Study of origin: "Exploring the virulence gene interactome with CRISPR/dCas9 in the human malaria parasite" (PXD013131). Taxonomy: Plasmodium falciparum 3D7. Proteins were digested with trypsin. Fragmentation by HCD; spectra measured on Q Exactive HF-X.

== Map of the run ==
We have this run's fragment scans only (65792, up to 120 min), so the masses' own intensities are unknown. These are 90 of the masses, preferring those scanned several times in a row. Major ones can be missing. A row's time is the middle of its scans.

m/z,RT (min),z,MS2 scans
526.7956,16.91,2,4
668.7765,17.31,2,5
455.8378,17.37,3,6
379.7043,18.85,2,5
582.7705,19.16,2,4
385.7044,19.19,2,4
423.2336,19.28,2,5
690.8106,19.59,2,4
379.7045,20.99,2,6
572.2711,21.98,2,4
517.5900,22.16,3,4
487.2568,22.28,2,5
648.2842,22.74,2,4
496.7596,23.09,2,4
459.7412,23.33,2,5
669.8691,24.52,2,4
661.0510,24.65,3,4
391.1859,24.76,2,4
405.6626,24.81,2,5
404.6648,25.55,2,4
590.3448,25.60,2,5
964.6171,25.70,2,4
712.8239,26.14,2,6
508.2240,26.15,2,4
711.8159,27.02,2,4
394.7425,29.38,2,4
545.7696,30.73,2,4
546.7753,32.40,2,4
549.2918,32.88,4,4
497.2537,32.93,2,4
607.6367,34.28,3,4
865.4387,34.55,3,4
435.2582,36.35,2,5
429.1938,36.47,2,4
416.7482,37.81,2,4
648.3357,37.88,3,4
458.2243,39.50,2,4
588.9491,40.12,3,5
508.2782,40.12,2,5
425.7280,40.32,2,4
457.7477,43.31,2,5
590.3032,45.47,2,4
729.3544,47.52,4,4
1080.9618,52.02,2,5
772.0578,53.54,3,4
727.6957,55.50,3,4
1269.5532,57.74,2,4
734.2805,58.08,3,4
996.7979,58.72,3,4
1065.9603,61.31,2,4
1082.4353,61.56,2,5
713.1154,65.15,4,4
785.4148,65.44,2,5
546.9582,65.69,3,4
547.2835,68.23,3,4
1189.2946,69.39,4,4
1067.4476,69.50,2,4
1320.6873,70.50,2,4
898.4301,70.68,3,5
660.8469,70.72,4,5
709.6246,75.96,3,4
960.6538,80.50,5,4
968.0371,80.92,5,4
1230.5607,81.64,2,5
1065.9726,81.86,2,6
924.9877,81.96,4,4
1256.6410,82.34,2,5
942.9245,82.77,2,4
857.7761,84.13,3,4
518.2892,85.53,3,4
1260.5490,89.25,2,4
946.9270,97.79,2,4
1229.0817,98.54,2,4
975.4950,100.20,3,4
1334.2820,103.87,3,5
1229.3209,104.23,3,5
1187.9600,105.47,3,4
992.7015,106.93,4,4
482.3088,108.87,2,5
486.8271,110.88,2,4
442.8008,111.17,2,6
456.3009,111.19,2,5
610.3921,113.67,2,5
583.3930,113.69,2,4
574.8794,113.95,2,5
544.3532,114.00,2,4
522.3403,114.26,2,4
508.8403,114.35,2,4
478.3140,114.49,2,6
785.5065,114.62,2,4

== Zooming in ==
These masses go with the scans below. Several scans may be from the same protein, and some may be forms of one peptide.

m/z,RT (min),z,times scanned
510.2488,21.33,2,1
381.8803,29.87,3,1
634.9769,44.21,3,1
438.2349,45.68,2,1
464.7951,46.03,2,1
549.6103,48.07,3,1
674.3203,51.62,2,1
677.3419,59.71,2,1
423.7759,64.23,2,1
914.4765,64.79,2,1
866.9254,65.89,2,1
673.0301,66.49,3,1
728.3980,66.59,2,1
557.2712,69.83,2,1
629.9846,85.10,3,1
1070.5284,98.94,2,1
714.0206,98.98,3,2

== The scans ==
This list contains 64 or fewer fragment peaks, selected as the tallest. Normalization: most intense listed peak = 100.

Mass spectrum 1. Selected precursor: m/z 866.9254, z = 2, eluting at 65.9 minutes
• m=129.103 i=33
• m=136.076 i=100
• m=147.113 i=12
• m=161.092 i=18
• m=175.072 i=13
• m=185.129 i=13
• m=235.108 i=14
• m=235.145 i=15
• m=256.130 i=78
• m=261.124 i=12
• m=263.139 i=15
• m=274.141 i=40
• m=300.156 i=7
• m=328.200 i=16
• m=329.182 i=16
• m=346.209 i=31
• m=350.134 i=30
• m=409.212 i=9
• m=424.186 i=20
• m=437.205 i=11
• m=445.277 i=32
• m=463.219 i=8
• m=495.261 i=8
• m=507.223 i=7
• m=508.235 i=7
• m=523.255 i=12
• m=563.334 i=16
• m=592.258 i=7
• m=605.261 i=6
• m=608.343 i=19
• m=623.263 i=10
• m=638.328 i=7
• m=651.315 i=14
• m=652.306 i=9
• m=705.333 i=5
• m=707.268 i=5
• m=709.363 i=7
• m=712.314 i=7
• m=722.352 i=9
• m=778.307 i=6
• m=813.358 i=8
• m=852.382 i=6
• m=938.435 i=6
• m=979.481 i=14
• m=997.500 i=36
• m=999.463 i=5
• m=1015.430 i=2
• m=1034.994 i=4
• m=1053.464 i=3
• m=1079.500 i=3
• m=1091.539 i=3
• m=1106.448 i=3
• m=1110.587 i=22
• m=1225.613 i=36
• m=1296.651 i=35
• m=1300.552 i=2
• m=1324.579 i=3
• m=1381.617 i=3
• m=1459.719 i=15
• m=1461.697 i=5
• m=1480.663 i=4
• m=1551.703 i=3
Rank 1: SSVYADLEPYYVQAK (prob. 99%)
From: Tudor staphylococcal nuclease (PF3D7_1136300, Q8II01)
Fragment assignments:
• m=129.103 i=33 (y1-H2O)
• m=136.076 i=100 (imm Y)
• m=147.113 i=12 (y1)
• m=161.092 i=18 (?)
• m=175.072 i=13 (b2)
• m=185.129 i=13 (?)
• m=235.108 i=14 (internal-YA)
• m=235.145 i=15 (internal-VY-CO)
• m=256.130 i=78 (b3-H2O)
• m=261.124 i=12 (internal-PY)
• m=263.139 i=15 (internal-VY)
• m=274.141 i=40 (b3)
• m=300.156 i=7 (internal-ADL)
• m=328.200 i=16 (y3-H2O)
• m=329.182 i=16 (y3-NH3)
• m=346.209 i=31 (y3)
• m=350.134 i=30 (internal-YAD)
• m=409.212 i=9 (a4)
• m=424.186 i=20 (internal-PYY)
• m=437.205 i=11 (b4)
• m=445.277 i=32 (y4)
• m=463.219 i=8 (internal-YADL)
• m=495.261 i=8 (?)
• m=507.223 i=7 (?)
• m=508.235 i=7 (?)
• m=523.255 i=12 (internal-PYYV)
• m=563.334 i=16 (?)
• m=592.258 i=7 (?)
• m=605.261 i=6 (b6-H2O)
• m=608.343 i=19 (y5)
• m=623.263 i=10 (b6)
• m=638.328 i=7 (?)
• m=651.315 i=14 (internal-PYYVQ)
• m=652.306 i=9 (?)
• m=705.333 i=5 (?)
• m=707.268 i=5 (?)
• m=709.363 i=7 (?)
• m=712.314 i=7 (?)
• m=722.352 i=9 (internal-PYYVQA)
• m=778.307 i=6 (?)
• m=813.358 i=8 (?)
• m=852.382 i=6 (?)
• m=938.435 i=6 (?)
• m=979.481 i=14 (?)
• m=997.500 i=36 (y8)
• m=999.463 i=5 (?)
• m=1015.430 i=2 (?)
• m=1034.994 i=4 (?)
• m=1053.464 i=3 (?)
• m=1079.500 i=3 (?)
• m=1091.539 i=3 (?)
• m=1106.448 i=3 (?)
• m=1110.587 i=22 (y9)
• m=1225.613 i=36 (y10)
• m=1296.651 i=35 (y11)
• m=1300.552 i=2 (?)
• m=1324.579 i=3 (?)
• m=1381.617 i=3 (?)
• m=1459.719 i=15 (y12)
• m=1461.697 i=5 (?)
• m=1480.663 i=4 (?)
• m=1551.703 i=3 (?)

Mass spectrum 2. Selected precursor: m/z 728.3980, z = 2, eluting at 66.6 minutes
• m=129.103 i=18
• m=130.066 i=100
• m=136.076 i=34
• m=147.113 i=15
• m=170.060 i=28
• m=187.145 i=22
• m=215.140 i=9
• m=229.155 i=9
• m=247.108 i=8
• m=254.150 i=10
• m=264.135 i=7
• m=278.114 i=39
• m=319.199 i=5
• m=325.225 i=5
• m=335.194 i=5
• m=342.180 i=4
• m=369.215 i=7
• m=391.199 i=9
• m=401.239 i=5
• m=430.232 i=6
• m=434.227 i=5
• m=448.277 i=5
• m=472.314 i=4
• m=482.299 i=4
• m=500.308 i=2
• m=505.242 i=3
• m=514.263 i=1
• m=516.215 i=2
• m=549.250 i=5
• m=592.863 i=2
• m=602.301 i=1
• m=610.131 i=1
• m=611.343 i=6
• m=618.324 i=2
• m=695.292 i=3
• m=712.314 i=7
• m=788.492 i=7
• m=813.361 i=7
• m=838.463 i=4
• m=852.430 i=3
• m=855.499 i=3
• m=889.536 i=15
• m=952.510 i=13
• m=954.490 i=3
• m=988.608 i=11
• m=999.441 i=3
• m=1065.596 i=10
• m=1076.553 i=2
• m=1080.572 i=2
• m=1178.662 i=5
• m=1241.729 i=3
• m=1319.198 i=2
Rank 1: YNIINNIYLTSK (prob. 99%)
From: Acyl-CoA synthetase (PF3D7_1253400, Q8I0X2)
Fragment assignments:
• m=129.103 i=18 (y1-H2O)
• m=130.066 i=100 (?)
• m=136.076 i=34 (imm Y)
• m=147.113 i=15 (y1)
• m=170.060 i=28 (?)
• m=187.145 i=22 (?)
• m=215.140 i=9 (?)
• m=229.155 i=9 (?)
• m=247.108 i=8 (?)
• m=254.150 i=10 (?)
• m=264.135 i=7 (?)
• m=278.114 i=39 (b2)
• m=319.199 i=5 (?)
• m=325.225 i=5 (?)
• m=335.194 i=5 (y3)
• m=342.180 i=4 (internal-INN)
• m=369.215 i=7 (?)
• m=391.199 i=9 (b3)
• m=401.239 i=5 (?)
• m=430.232 i=6 (?)
• m=434.227 i=5 (?)
• m=448.277 i=5 (y4)
• m=472.314 i=4 (?)
• m=482.299 i=4 (?)
• m=500.308 i=2 (?)
• m=505.242 i=3 (internal-NNIY)
• m=514.263 i=1 (?)
• m=516.215 i=2 (?)
• m=549.250 i=5 (?)
• m=592.863 i=2 (?)
• m=602.301 i=1 (?)
• m=610.131 i=1 (?)
• m=611.343 i=6 (y5)
• m=618.324 i=2 (b5)
• m=695.292 i=3 (?)
• m=712.314 i=7 (?)
• m=788.492 i=7 (?)
• m=813.361 i=7 (?)
• m=838.463 i=4 (y7)
• m=852.430 i=3 (?)
• m=855.499 i=3 (?)
• m=889.536 i=15 (?)
• m=952.510 i=13 (y8)
• m=954.490 i=3 (?)
• m=988.608 i=11 (?)
• m=999.441 i=3 (?)
• m=1065.596 i=10 (y9)
• m=1076.553 i=2 (?)
• m=1080.572 i=2 (?)
• m=1178.662 i=5 (?)
• m=1241.729 i=3 (?)
• m=1319.198 i=2 (?)

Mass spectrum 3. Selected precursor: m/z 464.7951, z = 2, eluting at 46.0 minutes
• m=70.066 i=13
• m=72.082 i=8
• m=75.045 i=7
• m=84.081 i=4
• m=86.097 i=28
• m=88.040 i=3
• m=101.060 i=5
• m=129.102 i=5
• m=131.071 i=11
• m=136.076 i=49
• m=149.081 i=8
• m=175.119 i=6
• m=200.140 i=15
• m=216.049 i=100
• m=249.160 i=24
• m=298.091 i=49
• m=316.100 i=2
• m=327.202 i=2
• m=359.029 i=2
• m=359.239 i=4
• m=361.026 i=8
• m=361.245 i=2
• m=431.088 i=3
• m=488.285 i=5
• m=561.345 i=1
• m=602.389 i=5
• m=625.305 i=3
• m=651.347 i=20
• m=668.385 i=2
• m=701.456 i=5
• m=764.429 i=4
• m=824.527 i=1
Rank 1: NLVLQTIK (prob. 45%)
From: Pyrroline-5-carboxylate reductase, putative (PF3D7_1357900, Q8IDC6), if the peptide is right
Fragment assignments:
• m=70.066 i=13 (?)
• m=72.082 i=8 (imm V)
• m=75.045 i=7 (?)
• m=84.081 i=4 (imm K-NH3)
• m=86.097 i=28 (imm L/I)
• m=88.040 i=3 (?)
• m=101.060 i=5 (?)
• m=129.102 i=5 (y1-H2O)
• m=131.071 i=11 (?)
• m=136.076 i=49 (?)
• m=149.081 i=8 (?)
• m=175.119 i=6 (?)
• m=200.140 i=15 (a2)
• m=216.049 i=100 (?)
• m=249.160 i=24 (?)
• m=298.091 i=49 (?)
• m=316.100 i=2 (?)
• m=327.202 i=2 (b3)
• m=359.029 i=2 (?)
• m=359.239 i=4 (?)
• m=361.026 i=8 (?)
• m=361.245 i=2 (y3)
• m=431.088 i=3 (?)
• m=488.285 i=5 (?)
• m=561.345 i=1 (?)
• m=602.389 i=5 (y5)
• m=625.305 i=3 (?)
• m=651.347 i=20 (?)
• m=668.385 i=2 (?)
• m=701.456 i=5 (y6)
• m=764.429 i=4 (?)
• m=824.527 i=1 (?)
Probably mixed in: YLYEIAR/2 at m/z 464.25, with y1 (175.119); y3 (359.239); y4 (488.285); y5 (651.347); y6 (764.429)

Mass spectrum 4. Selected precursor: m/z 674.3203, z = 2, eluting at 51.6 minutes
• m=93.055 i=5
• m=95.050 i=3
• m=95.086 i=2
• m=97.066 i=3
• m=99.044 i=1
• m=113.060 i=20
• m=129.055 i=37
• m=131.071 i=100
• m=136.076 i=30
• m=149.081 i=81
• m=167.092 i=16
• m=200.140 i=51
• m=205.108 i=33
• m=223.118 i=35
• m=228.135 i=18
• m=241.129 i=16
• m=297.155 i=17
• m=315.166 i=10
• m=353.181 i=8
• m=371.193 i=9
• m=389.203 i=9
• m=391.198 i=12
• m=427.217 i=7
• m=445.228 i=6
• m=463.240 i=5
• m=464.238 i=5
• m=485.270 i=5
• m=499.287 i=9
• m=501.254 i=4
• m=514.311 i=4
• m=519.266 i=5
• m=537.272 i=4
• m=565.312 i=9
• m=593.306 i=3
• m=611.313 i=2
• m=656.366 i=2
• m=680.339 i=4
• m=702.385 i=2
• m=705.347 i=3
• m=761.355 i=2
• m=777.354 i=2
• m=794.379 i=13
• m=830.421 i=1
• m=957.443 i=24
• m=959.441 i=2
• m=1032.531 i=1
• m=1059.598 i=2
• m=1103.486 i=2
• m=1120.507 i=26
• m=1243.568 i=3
Rank 1: NLYYNDNYLR (prob. 95%)
From: Protein DOP1 homolog PFC0245c (PFC0245c, O97239)
Fragment assignments:
• m=93.055 i=5 (?)
• m=95.050 i=3 (?)
• m=95.086 i=2 (?)
• m=97.066 i=3 (?)
• m=99.044 i=1 (?)
• m=113.060 i=20 (?)
• m=129.055 i=37 (?)
• m=131.071 i=100 (?)
• m=136.076 i=30 (imm Y)
• m=149.081 i=81 (?)
• m=167.092 i=16 (?)
• m=200.140 i=51 (a2)
• m=205.108 i=33 (?)
• m=223.118 i=35 (?)
• m=228.135 i=18 (b2)
• m=241.129 i=16 (?)
• m=297.155 i=17 (?)
• m=315.166 i=10 (?)
• m=353.181 i=8 (?)
• m=371.193 i=9 (?)
• m=389.203 i=9 (?)
• m=391.198 i=12 (b3)
• m=427.217 i=7 (?)
• m=445.228 i=6 (?)
• m=463.240 i=5 (?)
• m=464.238 i=5 (?)
• m=485.270 i=5 (?)
• m=499.287 i=9 (?)
• m=501.254 i=4 (?)
• m=514.311 i=4 (?)
• m=519.266 i=5 (?)
• m=537.272 i=4 (?)
• m=565.312 i=9 (y4)
• m=593.306 i=3 (?)
• m=611.313 i=2 (?)
• m=656.366 i=2 (?)
• m=680.339 i=4 (y5)
• m=702.385 i=2 (?)
• m=705.347 i=3 (?)
• m=761.355 i=2 (?)
• m=777.354 i=2 (y6-NH3)
• m=794.379 i=13 (y6)
• m=830.421 i=1 (?)
• m=957.443 i=24 (y7)
• m=959.441 i=2 (?)
• m=1032.531 i=1 (?)
• m=1059.598 i=2 (?)
• m=1103.486 i=2 (y8-NH3)
• m=1120.507 i=26 (y8)
• m=1243.568 i=3 (?)

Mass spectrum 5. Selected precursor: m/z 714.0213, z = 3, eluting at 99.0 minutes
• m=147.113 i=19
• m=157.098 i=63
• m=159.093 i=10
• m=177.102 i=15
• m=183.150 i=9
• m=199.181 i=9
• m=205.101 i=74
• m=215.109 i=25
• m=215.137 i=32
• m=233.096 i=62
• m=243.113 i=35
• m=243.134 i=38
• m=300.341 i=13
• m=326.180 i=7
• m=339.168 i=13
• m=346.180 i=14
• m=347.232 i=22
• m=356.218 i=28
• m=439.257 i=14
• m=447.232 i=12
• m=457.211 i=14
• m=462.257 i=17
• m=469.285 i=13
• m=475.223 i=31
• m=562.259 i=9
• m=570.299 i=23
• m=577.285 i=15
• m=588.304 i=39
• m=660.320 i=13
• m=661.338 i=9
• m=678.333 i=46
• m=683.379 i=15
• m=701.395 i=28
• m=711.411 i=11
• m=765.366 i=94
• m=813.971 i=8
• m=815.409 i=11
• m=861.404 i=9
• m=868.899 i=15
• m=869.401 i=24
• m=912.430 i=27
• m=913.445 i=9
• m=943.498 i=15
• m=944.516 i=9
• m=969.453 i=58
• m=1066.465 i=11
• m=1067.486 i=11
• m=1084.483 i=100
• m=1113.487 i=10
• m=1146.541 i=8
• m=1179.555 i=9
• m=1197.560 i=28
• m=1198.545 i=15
Rank 1: TMLELLNQLDGFSTDDTVK (prob. 99%)
From: 26S protease regulatory subunit 6A, putative (PF3D7_1130400, Q8II60)
Fragment assignments:
• m=147.113 i=19 (y1)
• m=157.098 i=63 (?)
• m=159.093 i=10 (?)
• m=177.102 i=15 (?)
• m=183.150 i=9 (?)
• m=199.181 i=9 (?)
• m=205.101 i=74 (a2)
• m=215.109 i=25 (?)
• m=215.137 i=32 (internal-LE-CO)
• m=233.096 i=62 (b2)
• m=243.113 i=35 (?)
• m=243.134 i=38 (internal-LE)
• m=300.341 i=13 (?)
• m=326.180 i=7 (?)
• m=339.168 i=13 (?)
• m=346.180 i=14 (b3)
• m=347.232 i=22 (y3)
• m=356.218 i=28 (internal-LEL)
• m=439.257 i=14 (?)
• m=447.232 i=12 (a4)
• m=457.211 i=14 (b4-H2O)
• m=462.257 i=17 (y4)
• m=469.285 i=13 (?)
• m=475.223 i=31 (b4)
• m=562.259 i=9 (?)
• m=570.299 i=23 (b5-H2O)
• m=577.285 i=15 (y5)
• m=588.304 i=39 (b5)
• m=660.320 i=13 (y6-H2O)
• m=661.338 i=9 (?)
• m=678.333 i=46 (y6)
• m=683.379 i=15 (b6-H2O)
• m=701.395 i=28 (b6)
• m=711.411 i=11 (?)
• m=765.366 i=94 (y7)
• m=813.971 i=8 (?)
• m=815.409 i=11 (?)
• m=861.404 i=9 (?)
• m=868.899 i=15 (?)
• m=869.401 i=24 (?)
• m=912.430 i=27 (y8)
• m=913.445 i=9 (?)
• m=943.498 i=15 (b8)
• m=944.516 i=9 (?)
• m=969.453 i=58 (y9)
• m=1066.465 i=11 (y10-H2O)
• m=1067.486 i=11 (?)
• m=1084.483 i=100 (y10)
• m=1113.487 i=10 (?)
• m=1146.541 i=8 (?)
• m=1179.555 i=9 (y11-H2O)
• m=1197.560 i=28 (y11)
• m=1198.545 i=15 (?)

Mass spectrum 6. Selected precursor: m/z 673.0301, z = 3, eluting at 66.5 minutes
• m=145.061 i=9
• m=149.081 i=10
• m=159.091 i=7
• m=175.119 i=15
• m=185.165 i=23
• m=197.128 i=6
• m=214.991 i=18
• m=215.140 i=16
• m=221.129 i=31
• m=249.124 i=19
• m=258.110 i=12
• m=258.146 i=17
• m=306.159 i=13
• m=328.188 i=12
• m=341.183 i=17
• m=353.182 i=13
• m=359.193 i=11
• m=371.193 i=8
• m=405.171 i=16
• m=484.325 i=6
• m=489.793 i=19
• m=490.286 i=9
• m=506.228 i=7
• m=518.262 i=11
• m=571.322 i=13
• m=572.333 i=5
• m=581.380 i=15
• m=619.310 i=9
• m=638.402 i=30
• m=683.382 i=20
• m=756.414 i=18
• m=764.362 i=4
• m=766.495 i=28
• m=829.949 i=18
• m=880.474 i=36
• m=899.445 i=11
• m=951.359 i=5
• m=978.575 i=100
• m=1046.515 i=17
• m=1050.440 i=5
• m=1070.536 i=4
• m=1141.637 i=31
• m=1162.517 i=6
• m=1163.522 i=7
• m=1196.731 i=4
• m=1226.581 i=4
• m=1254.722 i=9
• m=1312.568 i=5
Rank 1: SGITFEQLYPDKGPPIVR (prob. 99%)
From: AP2 domain transcription factor (PF3D7_0604100, C6KSN9)
Fragment assignments:
• m=145.061 i=9 (b2)
• m=149.081 i=10 (?)
• m=159.091 i=7 (?)
• m=175.119 i=15 (y1)
• m=185.165 i=23 (?)
• m=197.128 i=6 (internal-IT-H2O)
• m=214.991 i=18 (?)
• m=215.140 i=16 (internal-IT)
• m=221.129 i=31 (internal-TF-CO)
• m=249.124 i=19 (internal-TF)
• m=258.110 i=12 (internal-EQ)
• m=258.146 i=17 (b3)
• m=306.159 i=13 (?)
• m=328.188 i=12 (?)
• m=341.183 i=17 (b4-H2O)
• m=353.182 i=13 (internal-EQL-H2O)
• m=359.193 i=11 (b4)
• m=371.193 i=8 (internal-EQL)
• m=405.171 i=16 (?)
• m=484.325 i=6 (y4)
• m=489.793 i=19 (y9(2+))
• m=490.286 i=9 (?)
• m=506.228 i=7 (internal-TFEQ)
• m=518.262 i=11 (internal-FEQL)
• m=571.322 i=13 (y10(2+))
• m=572.333 i=5 (?)
• m=581.380 i=15 (y5)
• m=619.310 i=9 (?)
• m=638.402 i=30 (y6)
• m=683.382 i=20 (y12-NH3(2+))
• m=756.414 i=18 (y13(2+))
• m=764.362 i=4 (?)
• m=766.495 i=28 (y7)
• m=829.949 i=18 (y14(2+))
• m=880.474 i=36 (y15(2+))
• m=899.445 i=11 (?)
• m=951.359 i=5 (?)
• m=978.575 i=100 (y9)
• m=1046.515 i=17 (?)
• m=1050.440 i=5 (?)
• m=1070.536 i=4 (?)
• m=1141.637 i=31 (y10)
• m=1162.517 i=6 (?)
• m=1163.522 i=7 (?)
• m=1196.731 i=4 (?)
• m=1226.581 i=4 (?)
• m=1254.722 i=9 (y11)
• m=1312.568 i=5 (?)

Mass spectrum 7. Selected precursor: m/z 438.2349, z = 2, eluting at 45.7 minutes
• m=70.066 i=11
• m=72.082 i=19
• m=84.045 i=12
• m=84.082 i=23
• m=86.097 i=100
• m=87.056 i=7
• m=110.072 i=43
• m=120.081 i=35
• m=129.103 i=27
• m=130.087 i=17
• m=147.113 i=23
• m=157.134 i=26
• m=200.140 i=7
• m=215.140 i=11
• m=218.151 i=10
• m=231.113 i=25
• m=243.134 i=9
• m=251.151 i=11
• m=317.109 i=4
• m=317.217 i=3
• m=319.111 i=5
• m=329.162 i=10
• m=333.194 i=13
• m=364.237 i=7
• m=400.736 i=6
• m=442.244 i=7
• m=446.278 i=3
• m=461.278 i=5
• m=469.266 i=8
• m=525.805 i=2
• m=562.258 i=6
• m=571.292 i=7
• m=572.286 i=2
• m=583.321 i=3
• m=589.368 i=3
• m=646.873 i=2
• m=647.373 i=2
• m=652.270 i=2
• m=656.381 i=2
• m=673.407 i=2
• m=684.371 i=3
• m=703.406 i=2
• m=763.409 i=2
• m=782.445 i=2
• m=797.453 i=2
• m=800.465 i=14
Rank 1: SDNLIWK (prob. 95%)
From: Eukaryotic translation initiation factor 3 subunit I (PF3D7_0716800, Q8IBT2)
Fragment assignments:
• m=70.066 i=11 (?)
• m=72.082 i=19 (?)
• m=84.045 i=12 (?)
• m=84.082 i=23 (imm K-NH3)
• m=86.097 i=100 (imm L/I)
• m=87.056 i=7 (imm N)
• m=110.072 i=43 (?)
• m=120.081 i=35 (?)
• m=129.103 i=27 (y1-H2O)
• m=130.087 i=17 (y1-NH3)
• m=147.113 i=23 (y1)
• m=157.134 i=26 (?)
• m=200.140 i=7 (?)
• m=215.140 i=11 (?)
• m=218.151 i=10 (?)
• m=231.113 i=25 (?)
• m=243.134 i=9 (?)
• m=251.151 i=11 (?)
• m=317.109 i=4 (b3)
• m=317.217 i=3 (?)
• m=319.111 i=5 (?)
• m=329.162 i=10 (?)
• m=333.194 i=13 (y2)
• m=364.237 i=7 (?)
• m=400.736 i=6 (?)
• m=442.244 i=7 (?)
• m=446.278 i=3 (y3)
• m=461.278 i=5 (?)
• m=469.266 i=8 (?)
• m=525.805 i=2 (?)
• m=562.258 i=6 (?)
• m=571.292 i=7 (?)
• m=572.286 i=2 (?)
• m=583.321 i=3 (?)
• m=589.368 i=3 (?)
• m=646.873 i=2 (?)
• m=647.373 i=2 (?)
• m=652.270 i=2 (?)
• m=656.381 i=2 (y5-NH3)
• m=673.407 i=2 (y5)
• m=684.371 i=3 (?)
• m=703.406 i=2 (?)
• m=763.409 i=2 (?)
• m=782.445 i=2 (?)
• m=797.453 i=2 (?)
• m=800.465 i=14 (?)

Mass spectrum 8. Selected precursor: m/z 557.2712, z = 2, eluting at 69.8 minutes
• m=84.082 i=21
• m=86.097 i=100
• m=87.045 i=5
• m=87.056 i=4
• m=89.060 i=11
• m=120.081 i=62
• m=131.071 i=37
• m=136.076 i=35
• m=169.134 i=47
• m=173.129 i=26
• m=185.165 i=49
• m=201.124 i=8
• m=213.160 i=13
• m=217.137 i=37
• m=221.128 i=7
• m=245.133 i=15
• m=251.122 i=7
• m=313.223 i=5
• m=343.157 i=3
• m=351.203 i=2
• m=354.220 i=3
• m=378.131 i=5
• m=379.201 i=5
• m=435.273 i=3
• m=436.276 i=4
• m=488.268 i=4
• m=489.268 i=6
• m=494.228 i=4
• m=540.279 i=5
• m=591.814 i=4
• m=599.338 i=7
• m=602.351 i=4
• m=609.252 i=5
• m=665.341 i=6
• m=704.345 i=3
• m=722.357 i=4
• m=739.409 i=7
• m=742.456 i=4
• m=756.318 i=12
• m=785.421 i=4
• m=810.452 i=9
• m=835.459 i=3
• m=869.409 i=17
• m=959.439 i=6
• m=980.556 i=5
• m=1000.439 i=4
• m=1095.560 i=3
Rank 1: LMLFDDMTK (prob. 99%)
From: Acyl-CoA synthetase (PF3D7_1253400, Q8I0X2)
Fragment assignments:
• m=84.082 i=21 (imm K-NH3)
• m=86.097 i=100 (imm L/I)
• m=87.045 i=5 (?)
• m=87.056 i=4 (?)
• m=89.060 i=11 (?)
• m=120.081 i=62 (imm F)
• m=131.071 i=37 (?)
• m=136.076 i=35 (?)
• m=169.134 i=47 (?)
• m=173.129 i=26 (?)
• m=185.165 i=49 (?)
• m=201.124 i=8 (?)
• m=213.160 i=13 (?)
• m=217.137 i=37 (a2)
• m=221.128 i=7 (?)
• m=245.133 i=15 (b2)
• m=251.122 i=7 (?)
• m=313.223 i=5 (?)
• m=343.157 i=3 (?)
• m=351.203 i=2 (?)
• m=354.220 i=3 (?)
• m=378.131 i=5 (internal-FDD)
• m=379.201 i=5 (y3)
• m=435.273 i=3 (?)
• m=436.276 i=4 (?)
• m=488.268 i=4 (?)
• m=489.268 i=6 (?)
• m=494.228 i=4 (y4)
• m=540.279 i=5 (?)
• m=591.814 i=4 (?)
• m=599.338 i=7 (?)
• m=602.351 i=4 (?)
• m=609.252 i=5 (y5)
• m=665.341 i=6 (?)
• m=704.345 i=3 (?)
• m=722.357 i=4 (?)
• m=739.409 i=7 (?)
• m=742.456 i=4 (?)
• m=756.318 i=12 (y6)
• m=785.421 i=4 (?)
• m=810.452 i=9 (?)
• m=835.459 i=3 (?)
• m=869.409 i=17 (y7)
• m=959.439 i=6 (?)
• m=980.556 i=5 (?)
• m=1000.439 i=4 (y8)
• m=1095.560 i=3 (?)

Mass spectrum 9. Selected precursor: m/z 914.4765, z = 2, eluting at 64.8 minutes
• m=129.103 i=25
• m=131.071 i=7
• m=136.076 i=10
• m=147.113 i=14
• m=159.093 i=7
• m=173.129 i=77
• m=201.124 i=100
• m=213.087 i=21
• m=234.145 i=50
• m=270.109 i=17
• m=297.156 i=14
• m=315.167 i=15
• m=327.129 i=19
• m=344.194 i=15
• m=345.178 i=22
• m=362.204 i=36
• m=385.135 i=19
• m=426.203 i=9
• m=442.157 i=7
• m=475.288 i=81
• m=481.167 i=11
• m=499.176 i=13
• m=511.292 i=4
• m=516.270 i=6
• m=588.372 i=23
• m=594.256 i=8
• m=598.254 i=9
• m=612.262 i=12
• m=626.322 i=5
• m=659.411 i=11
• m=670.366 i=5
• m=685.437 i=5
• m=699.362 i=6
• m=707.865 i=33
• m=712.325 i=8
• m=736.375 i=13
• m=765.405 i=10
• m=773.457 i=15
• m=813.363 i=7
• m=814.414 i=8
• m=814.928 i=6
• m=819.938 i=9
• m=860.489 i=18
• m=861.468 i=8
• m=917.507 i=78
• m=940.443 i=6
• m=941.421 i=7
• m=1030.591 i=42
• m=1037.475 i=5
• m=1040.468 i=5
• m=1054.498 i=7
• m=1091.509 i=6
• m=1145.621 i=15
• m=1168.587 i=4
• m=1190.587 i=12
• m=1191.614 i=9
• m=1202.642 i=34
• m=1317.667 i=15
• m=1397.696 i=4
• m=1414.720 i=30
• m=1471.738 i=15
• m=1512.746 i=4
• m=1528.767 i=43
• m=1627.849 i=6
Rank 1: SLVGGPDGDLGSNAILQSK (prob. 99%)
From: Glutamate dehydrogenase, putative (PF3D7_0802000, Q8IAM0)
Fragment assignments:
• m=129.103 i=25 (y1-H2O)
• m=131.071 i=7 (?)
• m=136.076 i=10 (?)
• m=147.113 i=14 (y1)
• m=159.093 i=7 (?)
• m=173.129 i=77 (a2)
• m=201.124 i=100 (b2)
• m=213.087 i=21 (internal-PD)
• m=234.145 i=50 (y2)
• m=270.109 i=17 (internal-GPD)
• m=297.156 i=14 (?)
• m=315.167 i=15 (?)
• m=327.129 i=19 (internal-GGPD)
• m=344.194 i=15 (y3-H2O)
• m=345.178 i=22 (y3-NH3)
• m=362.204 i=36 (y3)
• m=385.135 i=19 (internal-PDGD)
• m=426.203 i=9 (?)
• m=442.157 i=7 (?)
• m=475.288 i=81 (y4)
• m=481.167 i=11 (?)
• m=499.176 i=13 (?)
• m=511.292 i=4 (b6)
• m=516.270 i=6 (?)
• m=588.372 i=23 (y5)
• m=594.256 i=8 (?)
• m=598.254 i=9 (?)
• m=612.262 i=12 (?)
• m=626.322 i=5 (b7)
• m=659.411 i=11 (y6)
• m=670.366 i=5 (?)
• m=685.437 i=5 (?)
• m=699.362 i=6 (?)
• m=707.865 i=33 (y14(2+))
• m=712.325 i=8 (?)
• m=736.375 i=13 (y15(2+))
• m=765.405 i=10 (?)
• m=773.457 i=15 (y7)
• m=813.363 i=7 (?)
• m=814.414 i=8 (y17(2+))
• m=814.928 i=6 (?)
• m=819.938 i=9 (?)
• m=860.489 i=18 (y8)
• m=861.468 i=8 (?)
• m=917.507 i=78 (y9)
• m=940.443 i=6 (?)
• m=941.421 i=7 (?)
• m=1030.591 i=42 (y10)
• m=1037.475 i=5 (?)
• m=1040.468 i=5 (?)
• m=1054.498 i=7 (?)
• m=1091.509 i=6 (?)
• m=1145.621 i=15 (y11)
• m=1168.587 i=4 (?)
• m=1190.587 i=12 (?)
• m=1191.614 i=9 (?)
• m=1202.642 i=34 (y12)
• m=1317.667 i=15 (y13)
• m=1397.696 i=4 (y14-NH3)
• m=1414.720 i=30 (y14)
• m=1471.738 i=15 (y15)
• m=1512.746 i=4 (?)
• m=1528.767 i=43 (y16)
• m=1627.849 i=6 (y17)

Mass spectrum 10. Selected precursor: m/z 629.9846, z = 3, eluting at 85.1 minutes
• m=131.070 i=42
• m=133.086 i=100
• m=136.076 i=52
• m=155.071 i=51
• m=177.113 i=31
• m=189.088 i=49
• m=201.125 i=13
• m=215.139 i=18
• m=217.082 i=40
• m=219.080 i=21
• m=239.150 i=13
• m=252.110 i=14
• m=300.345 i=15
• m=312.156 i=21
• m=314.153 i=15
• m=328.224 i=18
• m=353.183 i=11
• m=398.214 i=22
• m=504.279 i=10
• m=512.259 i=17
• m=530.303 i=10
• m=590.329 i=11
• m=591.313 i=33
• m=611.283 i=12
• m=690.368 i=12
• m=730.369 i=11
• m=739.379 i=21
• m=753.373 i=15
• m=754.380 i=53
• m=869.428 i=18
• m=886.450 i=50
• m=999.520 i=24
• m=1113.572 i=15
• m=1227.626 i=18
Rank 1: DTLSMLNNIFNINHNK (prob. 99%)
From: Protein DOP1 homolog PFC0245c (PFC0245c, O97239)
Fragment assignments:
• m=131.070 i=42 (?)
• m=133.086 i=100 (?)
• m=136.076 i=52 (?)
• m=155.071 i=51 (?)
• m=177.113 i=31 (?)
• m=189.088 i=49 (a2)
• m=201.125 i=13 (?)
• m=215.139 i=18 (?)
• m=217.082 i=40 (b2)
• m=219.080 i=21 (?)
• m=239.150 i=13 (?)
• m=252.110 i=14 (?)
• m=300.345 i=15 (?)
• m=312.156 i=21 (b3-H2O)
• m=314.153 i=15 (?)
• m=328.224 i=18 (?)
• m=353.183 i=11 (?)
• m=398.214 i=22 (y3)
• m=504.279 i=10 (?)
• m=512.259 i=17 (y4)
• m=530.303 i=10 (?)
• m=590.329 i=11 (?)
• m=591.313 i=33 (?)
• m=611.283 i=12 (?)
• m=690.368 i=12 (?)
• m=730.369 i=11 (?)
• m=739.379 i=21 (y6)
• m=753.373 i=15 (?)
• m=754.380 i=53 (?)
• m=869.428 i=18 (y7-NH3)
• m=886.450 i=50 (y7)
• m=999.520 i=24 (y8)
• m=1113.572 i=15 (y9)
• m=1227.626 i=18 (y10)

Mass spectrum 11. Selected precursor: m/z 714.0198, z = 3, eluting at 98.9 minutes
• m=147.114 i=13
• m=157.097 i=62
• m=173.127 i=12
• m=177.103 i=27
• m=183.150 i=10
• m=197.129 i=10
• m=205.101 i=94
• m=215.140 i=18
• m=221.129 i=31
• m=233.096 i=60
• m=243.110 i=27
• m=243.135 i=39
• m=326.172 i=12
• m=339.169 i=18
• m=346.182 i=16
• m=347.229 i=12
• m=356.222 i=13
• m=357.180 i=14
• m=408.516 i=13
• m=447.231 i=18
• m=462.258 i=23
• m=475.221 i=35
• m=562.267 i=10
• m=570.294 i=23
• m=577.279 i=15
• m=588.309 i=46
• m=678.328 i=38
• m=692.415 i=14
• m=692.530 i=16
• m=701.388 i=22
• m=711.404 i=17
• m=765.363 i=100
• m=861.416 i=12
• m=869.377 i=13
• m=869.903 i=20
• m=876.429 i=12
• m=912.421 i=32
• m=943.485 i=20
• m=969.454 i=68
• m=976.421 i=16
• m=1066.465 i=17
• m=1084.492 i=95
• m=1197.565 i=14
The same precursor as scan 5 and at about the same time. Recurring here: scan 5's y4, y5, y6, y7, y8, y9, y10 and y11.
Rank 1: TMLELLNQLDGFSTDDTVK (prob. 99%)
From: 26S protease regulatory subunit 6A, putative (PF3D7_1130400, Q8II60)
Fragment assignments:
• m=147.114 i=13 (y1)
• m=157.097 i=62 (?)
• m=173.127 i=12 (?)
• m=177.103 i=27 (?)
• m=183.150 i=10 (?)
• m=197.129 i=10 (?)
• m=205.101 i=94 (a2)
• m=215.140 i=18 (internal-LE-CO)
• m=221.129 i=31 (?)
• m=233.096 i=60 (b2)
• m=243.110 i=27 (internal-NQ)
• m=243.135 i=39 (internal-LE)
• m=326.172 i=12 (?)
• m=339.169 i=18 (?)
• m=346.182 i=16 (b3)
• m=347.229 i=12 (y3)
• m=356.222 i=13 (?)
• m=357.180 i=14 (internal-QLD)
• m=408.516 i=13 (?)
• m=447.231 i=18 (a4)
• m=462.258 i=23 (y4)
• m=475.221 i=35 (b4)
• m=562.267 i=10 (?)
• m=570.294 i=23 (b5-H2O)
• m=577.279 i=15 (y5)
• m=588.309 i=46 (b5)
• m=678.328 i=38 (y6)
• m=692.415 i=14 (?)
• m=692.530 i=16 (?)
• m=701.388 i=22 (b6)
• m=711.404 i=17 (?)
• m=765.363 i=100 (y7)
• m=861.416 i=12 (?)
• m=869.377 i=13 (?)
• m=869.903 i=20 (?)
• m=876.429 i=12 (?)
• m=912.421 i=32 (y8)
• m=943.485 i=20 (b8)
• m=969.454 i=68 (y9)
• m=976.421 i=16 (?)
• m=1066.465 i=17 (y10-H2O)
• m=1084.492 i=95 (y10)
• m=1197.565 i=14 (y11)

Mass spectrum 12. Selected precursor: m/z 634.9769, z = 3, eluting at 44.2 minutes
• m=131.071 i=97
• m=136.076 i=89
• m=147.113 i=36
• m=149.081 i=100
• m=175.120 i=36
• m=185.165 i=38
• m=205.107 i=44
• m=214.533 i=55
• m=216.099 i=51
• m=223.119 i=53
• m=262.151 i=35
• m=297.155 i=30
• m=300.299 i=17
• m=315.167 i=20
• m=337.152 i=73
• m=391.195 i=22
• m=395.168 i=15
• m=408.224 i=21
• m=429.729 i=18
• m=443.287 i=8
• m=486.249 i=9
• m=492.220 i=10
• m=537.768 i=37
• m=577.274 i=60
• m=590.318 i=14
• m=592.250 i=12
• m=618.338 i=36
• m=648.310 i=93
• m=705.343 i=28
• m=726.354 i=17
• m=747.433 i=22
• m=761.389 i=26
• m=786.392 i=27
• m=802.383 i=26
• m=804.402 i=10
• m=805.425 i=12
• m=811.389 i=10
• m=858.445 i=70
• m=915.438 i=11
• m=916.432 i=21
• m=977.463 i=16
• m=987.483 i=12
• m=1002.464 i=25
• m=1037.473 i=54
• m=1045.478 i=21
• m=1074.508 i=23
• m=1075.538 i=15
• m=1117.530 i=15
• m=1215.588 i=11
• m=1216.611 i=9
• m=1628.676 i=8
Rank 1: SQNTEKVEEPLAWESR (prob. 99%)
From: Tudor staphylococcal nuclease (PF3D7_1136300, Q8II01)
Fragment assignments:
• m=131.071 i=97 (?)
• m=136.076 i=89 (?)
• m=147.113 i=36 (?)
• m=149.081 i=100 (?)
• m=175.120 i=36 (y1)
• m=185.165 i=38 (?)
• m=205.107 i=44 (?)
• m=214.533 i=55 (?)
• m=216.099 i=51 (b2)
• m=223.119 i=53 (?)
• m=262.151 i=35 (y2)
• m=297.155 i=30 (?)
• m=300.299 i=17 (?)
• m=315.167 i=20 (?)
• m=337.152 i=73 (?)
• m=391.195 i=22 (y3)
• m=395.168 i=15 (?)
• m=408.224 i=21 (?)
• m=429.729 i=18 (y7(2+))
• m=443.287 i=8 (?)
• m=486.249 i=9 (?)
• m=492.220 i=10 (?)
• m=537.768 i=37 (?)
• m=577.274 i=60 (y4)
• m=590.318 i=14 (?)
• m=592.250 i=12 (?)
• m=618.338 i=36 (?)
• m=648.310 i=93 (y5)
• m=705.343 i=28 (?)
• m=726.354 i=17 (?)
• m=747.433 i=22 (?)
• m=761.389 i=26 (y6)
• m=786.392 i=27 (?)
• m=802.383 i=26 (?)
• m=804.402 i=10 (?)
• m=805.425 i=12 (?)
• m=811.389 i=10 (?)
• m=858.445 i=70 (y7)
• m=915.438 i=11 (?)
• m=916.432 i=21 (b8)
• m=977.463 i=16 (?)
• m=987.483 i=12 (y8)
• m=1002.464 i=25 (?)
• m=1037.473 i=54 (?)
• m=1045.478 i=21 (b9)
• m=1074.508 i=23 (?)
• m=1075.538 i=15 (?)
• m=1117.530 i=15 (?)
• m=1215.588 i=11 (y10)
• m=1216.611 i=9 (?)
• m=1628.676 i=8 (?)

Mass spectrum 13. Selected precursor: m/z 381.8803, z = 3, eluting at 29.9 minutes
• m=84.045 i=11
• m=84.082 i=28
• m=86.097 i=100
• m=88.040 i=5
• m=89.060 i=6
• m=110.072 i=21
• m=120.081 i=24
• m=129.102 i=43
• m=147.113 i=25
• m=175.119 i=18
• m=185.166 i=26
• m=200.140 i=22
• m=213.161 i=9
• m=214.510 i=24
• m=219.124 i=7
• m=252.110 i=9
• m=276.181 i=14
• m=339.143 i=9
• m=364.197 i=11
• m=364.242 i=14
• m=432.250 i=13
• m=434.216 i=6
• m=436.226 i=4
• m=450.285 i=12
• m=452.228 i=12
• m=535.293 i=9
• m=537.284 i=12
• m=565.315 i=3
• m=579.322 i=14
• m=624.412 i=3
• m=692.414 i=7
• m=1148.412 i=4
Rank 1: HNSLLEFKR (prob. 99%)
From: Protein DOP1 homolog PFC0245c (PFC0245c, O97239)
Fragment assignments:
• m=84.045 i=11 (imm E-H2O)
• m=84.082 i=28 (imm K-NH3)
• m=86.097 i=100 (imm L/I)
• m=88.040 i=5 (?)
• m=89.060 i=6 (?)
• m=110.072 i=21 (imm H)
• m=120.081 i=24 (imm F)
• m=129.102 i=43 (?)
• m=147.113 i=25 (?)
• m=175.119 i=18 (y1)
• m=185.166 i=26 (?)
• m=200.140 i=22 (?)
• m=213.161 i=9 (?)
• m=214.510 i=24 (?)
• m=219.124 i=7 (?)
• m=252.110 i=9 (b2)
• m=276.181 i=14 (?)
• m=339.143 i=9 (b3)
• m=364.197 i=11 (?)
• m=364.242 i=14 (?)
• m=432.250 i=13 (?)
• m=434.216 i=6 (b4-H2O)
• m=436.226 i=4 (?)
• m=450.285 i=12 (y3)
• m=452.228 i=12 (b4)
• m=535.293 i=9 (?)
• m=537.284 i=12 (?)
• m=565.315 i=3 (b5)
• m=579.322 i=14 (?)
• m=624.412 i=3 (?)
• m=692.414 i=7 (y5)
• m=1148.412 i=4 (?)

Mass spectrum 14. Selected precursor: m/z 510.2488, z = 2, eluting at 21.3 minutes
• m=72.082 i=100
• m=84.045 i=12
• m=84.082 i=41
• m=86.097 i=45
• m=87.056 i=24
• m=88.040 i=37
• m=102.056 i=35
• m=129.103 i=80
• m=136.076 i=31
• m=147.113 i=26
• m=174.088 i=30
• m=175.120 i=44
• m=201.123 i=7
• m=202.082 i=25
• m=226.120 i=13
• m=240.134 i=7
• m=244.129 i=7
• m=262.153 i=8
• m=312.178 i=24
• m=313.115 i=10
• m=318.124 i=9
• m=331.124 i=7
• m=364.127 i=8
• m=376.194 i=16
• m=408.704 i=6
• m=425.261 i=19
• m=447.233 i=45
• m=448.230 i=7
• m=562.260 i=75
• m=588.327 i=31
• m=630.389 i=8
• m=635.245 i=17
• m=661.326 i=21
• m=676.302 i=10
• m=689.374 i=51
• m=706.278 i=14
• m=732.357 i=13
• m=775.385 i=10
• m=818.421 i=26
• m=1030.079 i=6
Rank 1: NSETYLHR (prob. 99%)
From: RNA helicase (PF3D7_0320800, O97285)
Fragment assignments:
• m=72.082 i=100 (?)
• m=84.045 i=12 (imm E-H2O)
• m=84.082 i=41 (?)
• m=86.097 i=45 (imm L/I)
• m=87.056 i=24 (a1)
• m=88.040 i=37 (?)
• m=102.056 i=35 (imm E)
• m=129.103 i=80 (?)
• m=136.076 i=31 (imm Y)
• m=147.113 i=26 (?)
• m=174.088 i=30 (a2)
• m=175.120 i=44 (y1)
• m=201.123 i=7 (?)
• m=202.082 i=25 (b2)
• m=226.120 i=13 (?)
• m=240.134 i=7 (?)
• m=244.129 i=7 (?)
• m=262.153 i=8 (?)
• m=312.178 i=24 (y2)
• m=313.115 i=10 (b3-H2O)
• m=318.124 i=9 (?)
• m=331.124 i=7 (b3)
• m=364.127 i=8 (?)
• m=376.194 i=16 (?)
• m=408.704 i=6 (?)
• m=425.261 i=19 (y3)
• m=447.233 i=45 (?)
• m=448.230 i=7 (?)
• m=562.260 i=75 (?)
• m=588.327 i=31 (y4)
• m=630.389 i=8 (?)
• m=635.245 i=17 (?)
• m=661.326 i=21 (?)
• m=676.302 i=10 (?)
• m=689.374 i=51 (y5)
• m=706.278 i=14 (?)
• m=732.357 i=13 (?)
• m=775.385 i=10 (?)
• m=818.421 i=26 (y6)
• m=1030.079 i=6 (?)

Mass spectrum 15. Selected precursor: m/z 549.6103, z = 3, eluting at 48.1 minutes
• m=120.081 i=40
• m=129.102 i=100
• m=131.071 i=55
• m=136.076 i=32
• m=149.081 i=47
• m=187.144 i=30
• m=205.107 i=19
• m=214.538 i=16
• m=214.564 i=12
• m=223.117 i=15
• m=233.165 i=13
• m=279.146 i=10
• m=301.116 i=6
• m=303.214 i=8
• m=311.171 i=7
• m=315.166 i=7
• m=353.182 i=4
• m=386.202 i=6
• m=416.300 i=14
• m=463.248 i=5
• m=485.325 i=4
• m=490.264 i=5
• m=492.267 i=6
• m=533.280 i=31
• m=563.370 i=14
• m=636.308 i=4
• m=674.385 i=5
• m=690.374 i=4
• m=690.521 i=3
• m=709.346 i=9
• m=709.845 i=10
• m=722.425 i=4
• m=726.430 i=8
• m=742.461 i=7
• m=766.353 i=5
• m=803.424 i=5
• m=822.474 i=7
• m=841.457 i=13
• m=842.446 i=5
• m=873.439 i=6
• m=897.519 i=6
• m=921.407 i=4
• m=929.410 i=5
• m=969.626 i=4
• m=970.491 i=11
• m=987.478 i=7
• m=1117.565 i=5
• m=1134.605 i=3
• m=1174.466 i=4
Rank 1: TKGNEFEDYFLKR (prob. 99%)
From: RNA helicase (PF3D7_0320800, O97285)
Fragment assignments:
• m=120.081 i=40 (imm F)
• m=129.102 i=100 (?)
• m=131.071 i=55 (?)
• m=136.076 i=32 (imm Y)
• m=149.081 i=47 (?)
• m=187.144 i=30 (?)
• m=205.107 i=19 (?)
• m=214.538 i=16 (?)
• m=214.564 i=12 (?)
• m=223.117 i=15 (?)
• m=233.165 i=13 (?)
• m=279.146 i=10 (?)
• m=301.116 i=6 (internal-GNE)
• m=303.214 i=8 (y2)
• m=311.171 i=7 (?)
• m=315.166 i=7 (?)
• m=353.182 i=4 (?)
• m=386.202 i=6 (?)
• m=416.300 i=14 (y3)
• m=463.248 i=5 (?)
• m=485.325 i=4 (?)
• m=490.264 i=5 (?)
• m=492.267 i=6 (?)
• m=533.280 i=31 (?)
• m=563.370 i=14 (y4)
• m=636.308 i=4 (?)
• m=674.385 i=5 (?)
• m=690.374 i=4 (?)
• m=690.521 i=3 (?)
• m=709.346 i=9 (y11(2+))
• m=709.845 i=10 (y11(2+)+i)
• m=722.425 i=4 (?)
• m=726.430 i=8 (y5)
• m=742.461 i=7 (?)
• m=766.353 i=5 (?)
• m=803.424 i=5 (?)
• m=822.474 i=7 (?)
• m=841.457 i=13 (y6)
• m=842.446 i=5 (?)
• m=873.439 i=6 (?)
• m=897.519 i=6 (?)
• m=921.407 i=4 (b8)
• m=929.410 i=5 (?)
• m=969.626 i=4 (?)
• m=970.491 i=11 (y7)
• m=987.478 i=7 (?)
• m=1117.565 i=5 (y8)
• m=1134.605 i=3 (?)
• m=1174.466 i=4 (?)

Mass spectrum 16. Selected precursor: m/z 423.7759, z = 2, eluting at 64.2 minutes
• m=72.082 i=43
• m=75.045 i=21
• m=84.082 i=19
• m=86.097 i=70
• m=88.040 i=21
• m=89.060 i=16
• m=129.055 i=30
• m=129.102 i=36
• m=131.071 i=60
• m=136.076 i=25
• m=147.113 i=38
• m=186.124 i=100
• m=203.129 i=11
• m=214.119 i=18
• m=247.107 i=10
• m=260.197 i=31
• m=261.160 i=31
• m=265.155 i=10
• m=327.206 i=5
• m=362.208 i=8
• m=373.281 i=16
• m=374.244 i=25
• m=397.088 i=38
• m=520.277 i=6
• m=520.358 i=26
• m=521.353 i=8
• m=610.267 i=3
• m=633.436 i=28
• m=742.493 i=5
Rank 1: NVIFLLK (prob. 99%)
From: Protein DOP1 homolog PFC0245c (PFC0245c, O97239)
Fragment assignments:
• m=72.082 i=43 (imm V)
• m=75.045 i=21 (?)
• m=84.082 i=19 (imm K-NH3)
• m=86.097 i=70 (imm L/I)
• m=88.040 i=21 (?)
• m=89.060 i=16 (?)
• m=129.055 i=30 (?)
• m=129.102 i=36 (y1-H2O)
• m=131.071 i=60 (?)
• m=136.076 i=25 (?)
• m=147.113 i=38 (y1)
• m=186.124 i=100 (a2)
• m=203.129 i=11 (?)
• m=214.119 i=18 (b2)
• m=247.107 i=10 (?)
• m=260.197 i=31 (y2)
• m=261.160 i=31 (internal-IF)
• m=265.155 i=10 (?)
• m=327.206 i=5 (b3)
• m=362.208 i=8 (?)
• m=373.281 i=16 (y3)
• m=374.244 i=25 (internal-IFL)
• m=397.088 i=38 (?)
• m=520.277 i=6 (?)
• m=520.358 i=26 (y4)
• m=521.353 i=8 (?)
• m=610.267 i=3 (?)
• m=633.436 i=28 (y5)
• m=742.493 i=5 (?)

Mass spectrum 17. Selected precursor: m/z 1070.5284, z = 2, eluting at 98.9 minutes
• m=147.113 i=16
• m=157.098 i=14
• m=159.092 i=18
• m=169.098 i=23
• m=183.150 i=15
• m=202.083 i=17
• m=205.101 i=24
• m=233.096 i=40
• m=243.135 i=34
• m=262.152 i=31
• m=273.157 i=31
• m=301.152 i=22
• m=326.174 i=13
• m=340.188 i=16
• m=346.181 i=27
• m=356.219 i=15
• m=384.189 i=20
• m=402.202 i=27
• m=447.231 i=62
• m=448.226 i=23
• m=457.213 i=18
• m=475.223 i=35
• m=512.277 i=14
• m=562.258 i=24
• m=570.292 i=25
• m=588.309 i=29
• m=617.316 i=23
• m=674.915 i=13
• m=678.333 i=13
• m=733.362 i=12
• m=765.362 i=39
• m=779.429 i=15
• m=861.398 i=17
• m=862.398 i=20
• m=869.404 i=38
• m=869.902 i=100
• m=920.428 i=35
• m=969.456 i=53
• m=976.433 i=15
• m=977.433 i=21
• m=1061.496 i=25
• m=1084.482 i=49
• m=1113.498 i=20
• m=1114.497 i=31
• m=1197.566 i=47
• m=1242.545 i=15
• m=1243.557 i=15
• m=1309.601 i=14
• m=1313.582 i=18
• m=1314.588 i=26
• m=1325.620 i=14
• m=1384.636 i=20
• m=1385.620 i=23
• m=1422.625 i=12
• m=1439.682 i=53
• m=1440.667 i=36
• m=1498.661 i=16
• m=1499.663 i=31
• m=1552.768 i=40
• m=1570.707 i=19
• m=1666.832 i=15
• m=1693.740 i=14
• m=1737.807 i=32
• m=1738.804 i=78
Same neutral mass as scan 5, at another charge and at about the same time. The peaks in common include scan 5's b4, b5, y1, y6, y7, y9, y10 and y11.
Rank 1: TMLELLNQLDGFSTDDTVK (prob. 99%)
From: 26S protease regulatory subunit 6A, putative (PF3D7_1130400, Q8II60)
Fragment assignments:
• m=147.113 i=16 (y1)
• m=157.098 i=14 (?)
• m=159.092 i=18 (?)
• m=169.098 i=23 (?)
• m=183.150 i=15 (?)
• m=202.083 i=17 (?)
• m=205.101 i=24 (a2)
• m=233.096 i=40 (b2)
• m=243.135 i=34 (?)
• m=262.152 i=31 (?)
• m=273.157 i=31 (?)
• m=301.152 i=22 (?)
• m=326.174 i=13 (?)
• m=340.188 i=16 (?)
• m=346.181 i=27 (b3)
• m=356.219 i=15 (internal-LEL)
• m=384.189 i=20 (?)
• m=402.202 i=27 (?)
• m=447.231 i=62 (a4)
• m=448.226 i=23 (?)
• m=457.213 i=18 (b4-H2O)
• m=475.223 i=35 (b4)
• m=512.277 i=14 (?)
• m=562.258 i=24 (?)
• m=570.292 i=25 (b5-H2O)
• m=588.309 i=29 (b5)
• m=617.316 i=23 (?)
• m=674.915 i=13 (?)
• m=678.333 i=13 (y6)
• m=733.362 i=12 (?)
• m=765.362 i=39 (y7)
• m=779.429 i=15 (?)
• m=861.398 i=17 (?)
• m=862.398 i=20 (?)
• m=869.404 i=38 (?)
• m=869.902 i=100 (?)
• m=920.428 i=35 (?)
• m=969.456 i=53 (y9)
• m=976.433 i=15 (?)
• m=977.433 i=21 (?)
• m=1061.496 i=25 (?)
• m=1084.482 i=49 (y10)
• m=1113.498 i=20 (?)
• m=1114.497 i=31 (?)
• m=1197.566 i=47 (y11)
• m=1242.545 i=15 (?)
• m=1243.557 i=15 (?)
• m=1309.601 i=14 (?)
• m=1313.582 i=18 (?)
• m=1314.588 i=26 (?)
• m=1325.620 i=14 (y12)
• m=1384.636 i=20 (?)
• m=1385.620 i=23 (?)
• m=1422.625 i=12 (?)
• m=1439.682 i=53 (y13)
• m=1440.667 i=36 (?)
• m=1498.661 i=16 (?)
• m=1499.663 i=31 (?)
• m=1552.768 i=40 (y14)
• m=1570.707 i=19 (?)
• m=1666.832 i=15 (?)
• m=1693.740 i=14 (?)
• m=1737.807 i=32 (?)
• m=1738.804 i=78 (?)

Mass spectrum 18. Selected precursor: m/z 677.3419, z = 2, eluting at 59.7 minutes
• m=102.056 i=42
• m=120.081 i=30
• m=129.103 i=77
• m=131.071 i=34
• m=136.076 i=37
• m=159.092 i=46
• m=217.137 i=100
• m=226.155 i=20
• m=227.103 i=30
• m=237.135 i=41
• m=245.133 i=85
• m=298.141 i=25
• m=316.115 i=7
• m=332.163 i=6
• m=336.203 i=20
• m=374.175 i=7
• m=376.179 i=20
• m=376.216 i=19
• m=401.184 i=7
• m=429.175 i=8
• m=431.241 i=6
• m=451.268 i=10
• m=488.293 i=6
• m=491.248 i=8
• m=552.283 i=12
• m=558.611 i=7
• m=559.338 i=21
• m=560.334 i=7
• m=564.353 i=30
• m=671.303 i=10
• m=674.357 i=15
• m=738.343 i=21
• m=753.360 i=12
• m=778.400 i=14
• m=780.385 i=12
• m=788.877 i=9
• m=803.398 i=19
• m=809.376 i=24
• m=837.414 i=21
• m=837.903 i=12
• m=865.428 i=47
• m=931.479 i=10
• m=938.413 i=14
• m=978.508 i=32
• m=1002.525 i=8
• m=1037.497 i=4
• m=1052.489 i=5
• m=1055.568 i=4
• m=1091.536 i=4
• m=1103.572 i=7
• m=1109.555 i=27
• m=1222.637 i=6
Rank 1: MLMLSSSLDGTAK (prob. 99%)
From: Eukaryotic translation initiation factor 3 subunit I (PF3D7_0716800, Q8IBT2)
Fragment assignments:
• m=102.056 i=42 (?)
• m=120.081 i=30 (?)
• m=129.103 i=77 (y1-H2O)
• m=131.071 i=34 (?)
• m=136.076 i=37 (?)
• m=159.092 i=46 (?)
• m=217.137 i=100 (a2)
• m=226.155 i=20 (?)
• m=227.103 i=30 (?)
• m=237.135 i=41 (?)
• m=245.133 i=85 (b2)
• m=298.141 i=25 (?)
• m=316.115 i=7 (?)
• m=332.163 i=6 (internal-MLS)
• m=336.203 i=20 (?)
• m=374.175 i=7 (?)
• m=376.179 i=20 (?)
• m=376.216 i=19 (y4)
• m=401.184 i=7 (?)
• m=429.175 i=8 (?)
• m=431.241 i=6 (?)
• m=451.268 i=10 (?)
• m=488.293 i=6 (?)
• m=491.248 i=8 (y5)
• m=552.283 i=12 (?)
• m=558.611 i=7 (?)
• m=559.338 i=21 (?)
• m=560.334 i=7 (?)
• m=564.353 i=30 (?)
• m=671.303 i=10 (?)
• m=674.357 i=15 (?)
• m=738.343 i=21 (?)
• m=753.360 i=12 (?)
• m=778.400 i=14 (y8)
• m=780.385 i=12 (?)
• m=788.877 i=9 (?)
• m=803.398 i=19 (?)
• m=809.376 i=24 (?)
• m=837.414 i=21 (?)
• m=837.903 i=12 (?)
• m=865.428 i=47 (y9)
• m=931.479 i=10 (?)
• m=938.413 i=14 (?)
• m=978.508 i=32 (y10)
• m=1002.525 i=8 (?)
• m=1037.497 i=4 (?)
• m=1052.489 i=5 (?)
• m=1055.568 i=4 (?)
• m=1091.536 i=4 (y11-H2O)
• m=1103.572 i=7 (?)
• m=1109.555 i=27 (y11)
• m=1222.637 i=6 (y12)

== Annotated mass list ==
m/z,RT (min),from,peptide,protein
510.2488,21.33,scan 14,NSETYLHR,RNA helicase (O97285)
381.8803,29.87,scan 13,HNSLLEFKR,PFC0245c
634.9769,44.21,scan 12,SQNTEKVEEPLAWESR,Tudor staphylococcal nuclease (Q8II01)
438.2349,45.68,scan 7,SDNLIWK,Eukaryotic translation initiation factor 3 subunit I (Q8IBT2)
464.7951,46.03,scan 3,NLVLQTIK (only a guess),"Pyrroline-5-carboxylate reductase, putative (Q8IDC6), if the peptide is right"
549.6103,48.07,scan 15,TKGNEFEDYFLKR,RNA helicase (O97285)
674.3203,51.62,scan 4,NLYYNDNYLR,PFC0245c
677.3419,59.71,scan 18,MLMLSSSLDGTAK,Eukaryotic translation initiation factor 3 subunit I (Q8IBT2)
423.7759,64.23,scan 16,NVIFLLK,PFC0245c
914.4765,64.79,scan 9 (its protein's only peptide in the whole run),SLVGGPDGDLGSNAILQSK,"Glutamate dehydrogenase, putative (Q8IAM0) (rests on one peptide)"
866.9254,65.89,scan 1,SSVYADLEPYYVQAK,Tudor staphylococcal nuclease (Q8II01)
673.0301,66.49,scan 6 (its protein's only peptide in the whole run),SGITFEQLYPDKGPPIVR,AP2 domain transcription factor (C6KSN9) (rests on one peptide)
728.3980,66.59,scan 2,YNIINNIYLTSK,Acyl-CoA synthetase (Q8I0X2)
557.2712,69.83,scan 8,LMLFDDMTK,Acyl-CoA synthetase (Q8I0X2)
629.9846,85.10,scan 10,DTLSMLNNIFNINHNK,PFC0245c
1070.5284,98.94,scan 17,TMLELLNQLDGFSTDDTVK,"26S protease regulatory subunit 6A, putative (Q8II60)"
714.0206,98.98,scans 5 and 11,TMLELLNQLDGFSTDDTVK,"26S protease regulatory subunit 6A, putative (Q8II60)"

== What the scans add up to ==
- Scans 1 and 12: 2 peptides of Tudor staphylococcal nuclease (PF3D7_1136300, Q8II01). These scans cover residues 47-62 and 117-131 of its 1098 residues.
- Scans 2 and 8: 2 peptides of Acyl-CoA synthetase (PF3D7_1253400, Q8I0X2). These scans cover residues 279-287 and 695-706 of its 816 residues.
- Scans 4, 10, 13 and 16: 4 peptides of Protein DOP1 homolog PFC0245c (PFC0245c, O97239). These scans cover residues 671-677, 1804-1828 and 3718-3727 of its 3933 residues.
- Scans 7 and 18: 2 peptides of Eukaryotic translation initiation factor 3 subunit I (PF3D7_0716800, Q8IBT2). These scans cover residues 132-138 and 197-209 of its 327 residues.
- Scans 14 and 15: 2 peptides of RNA helicase (PF3D7_0320800, O97285). These scans cover residues 57-69 and 377-384 of its 433 residues.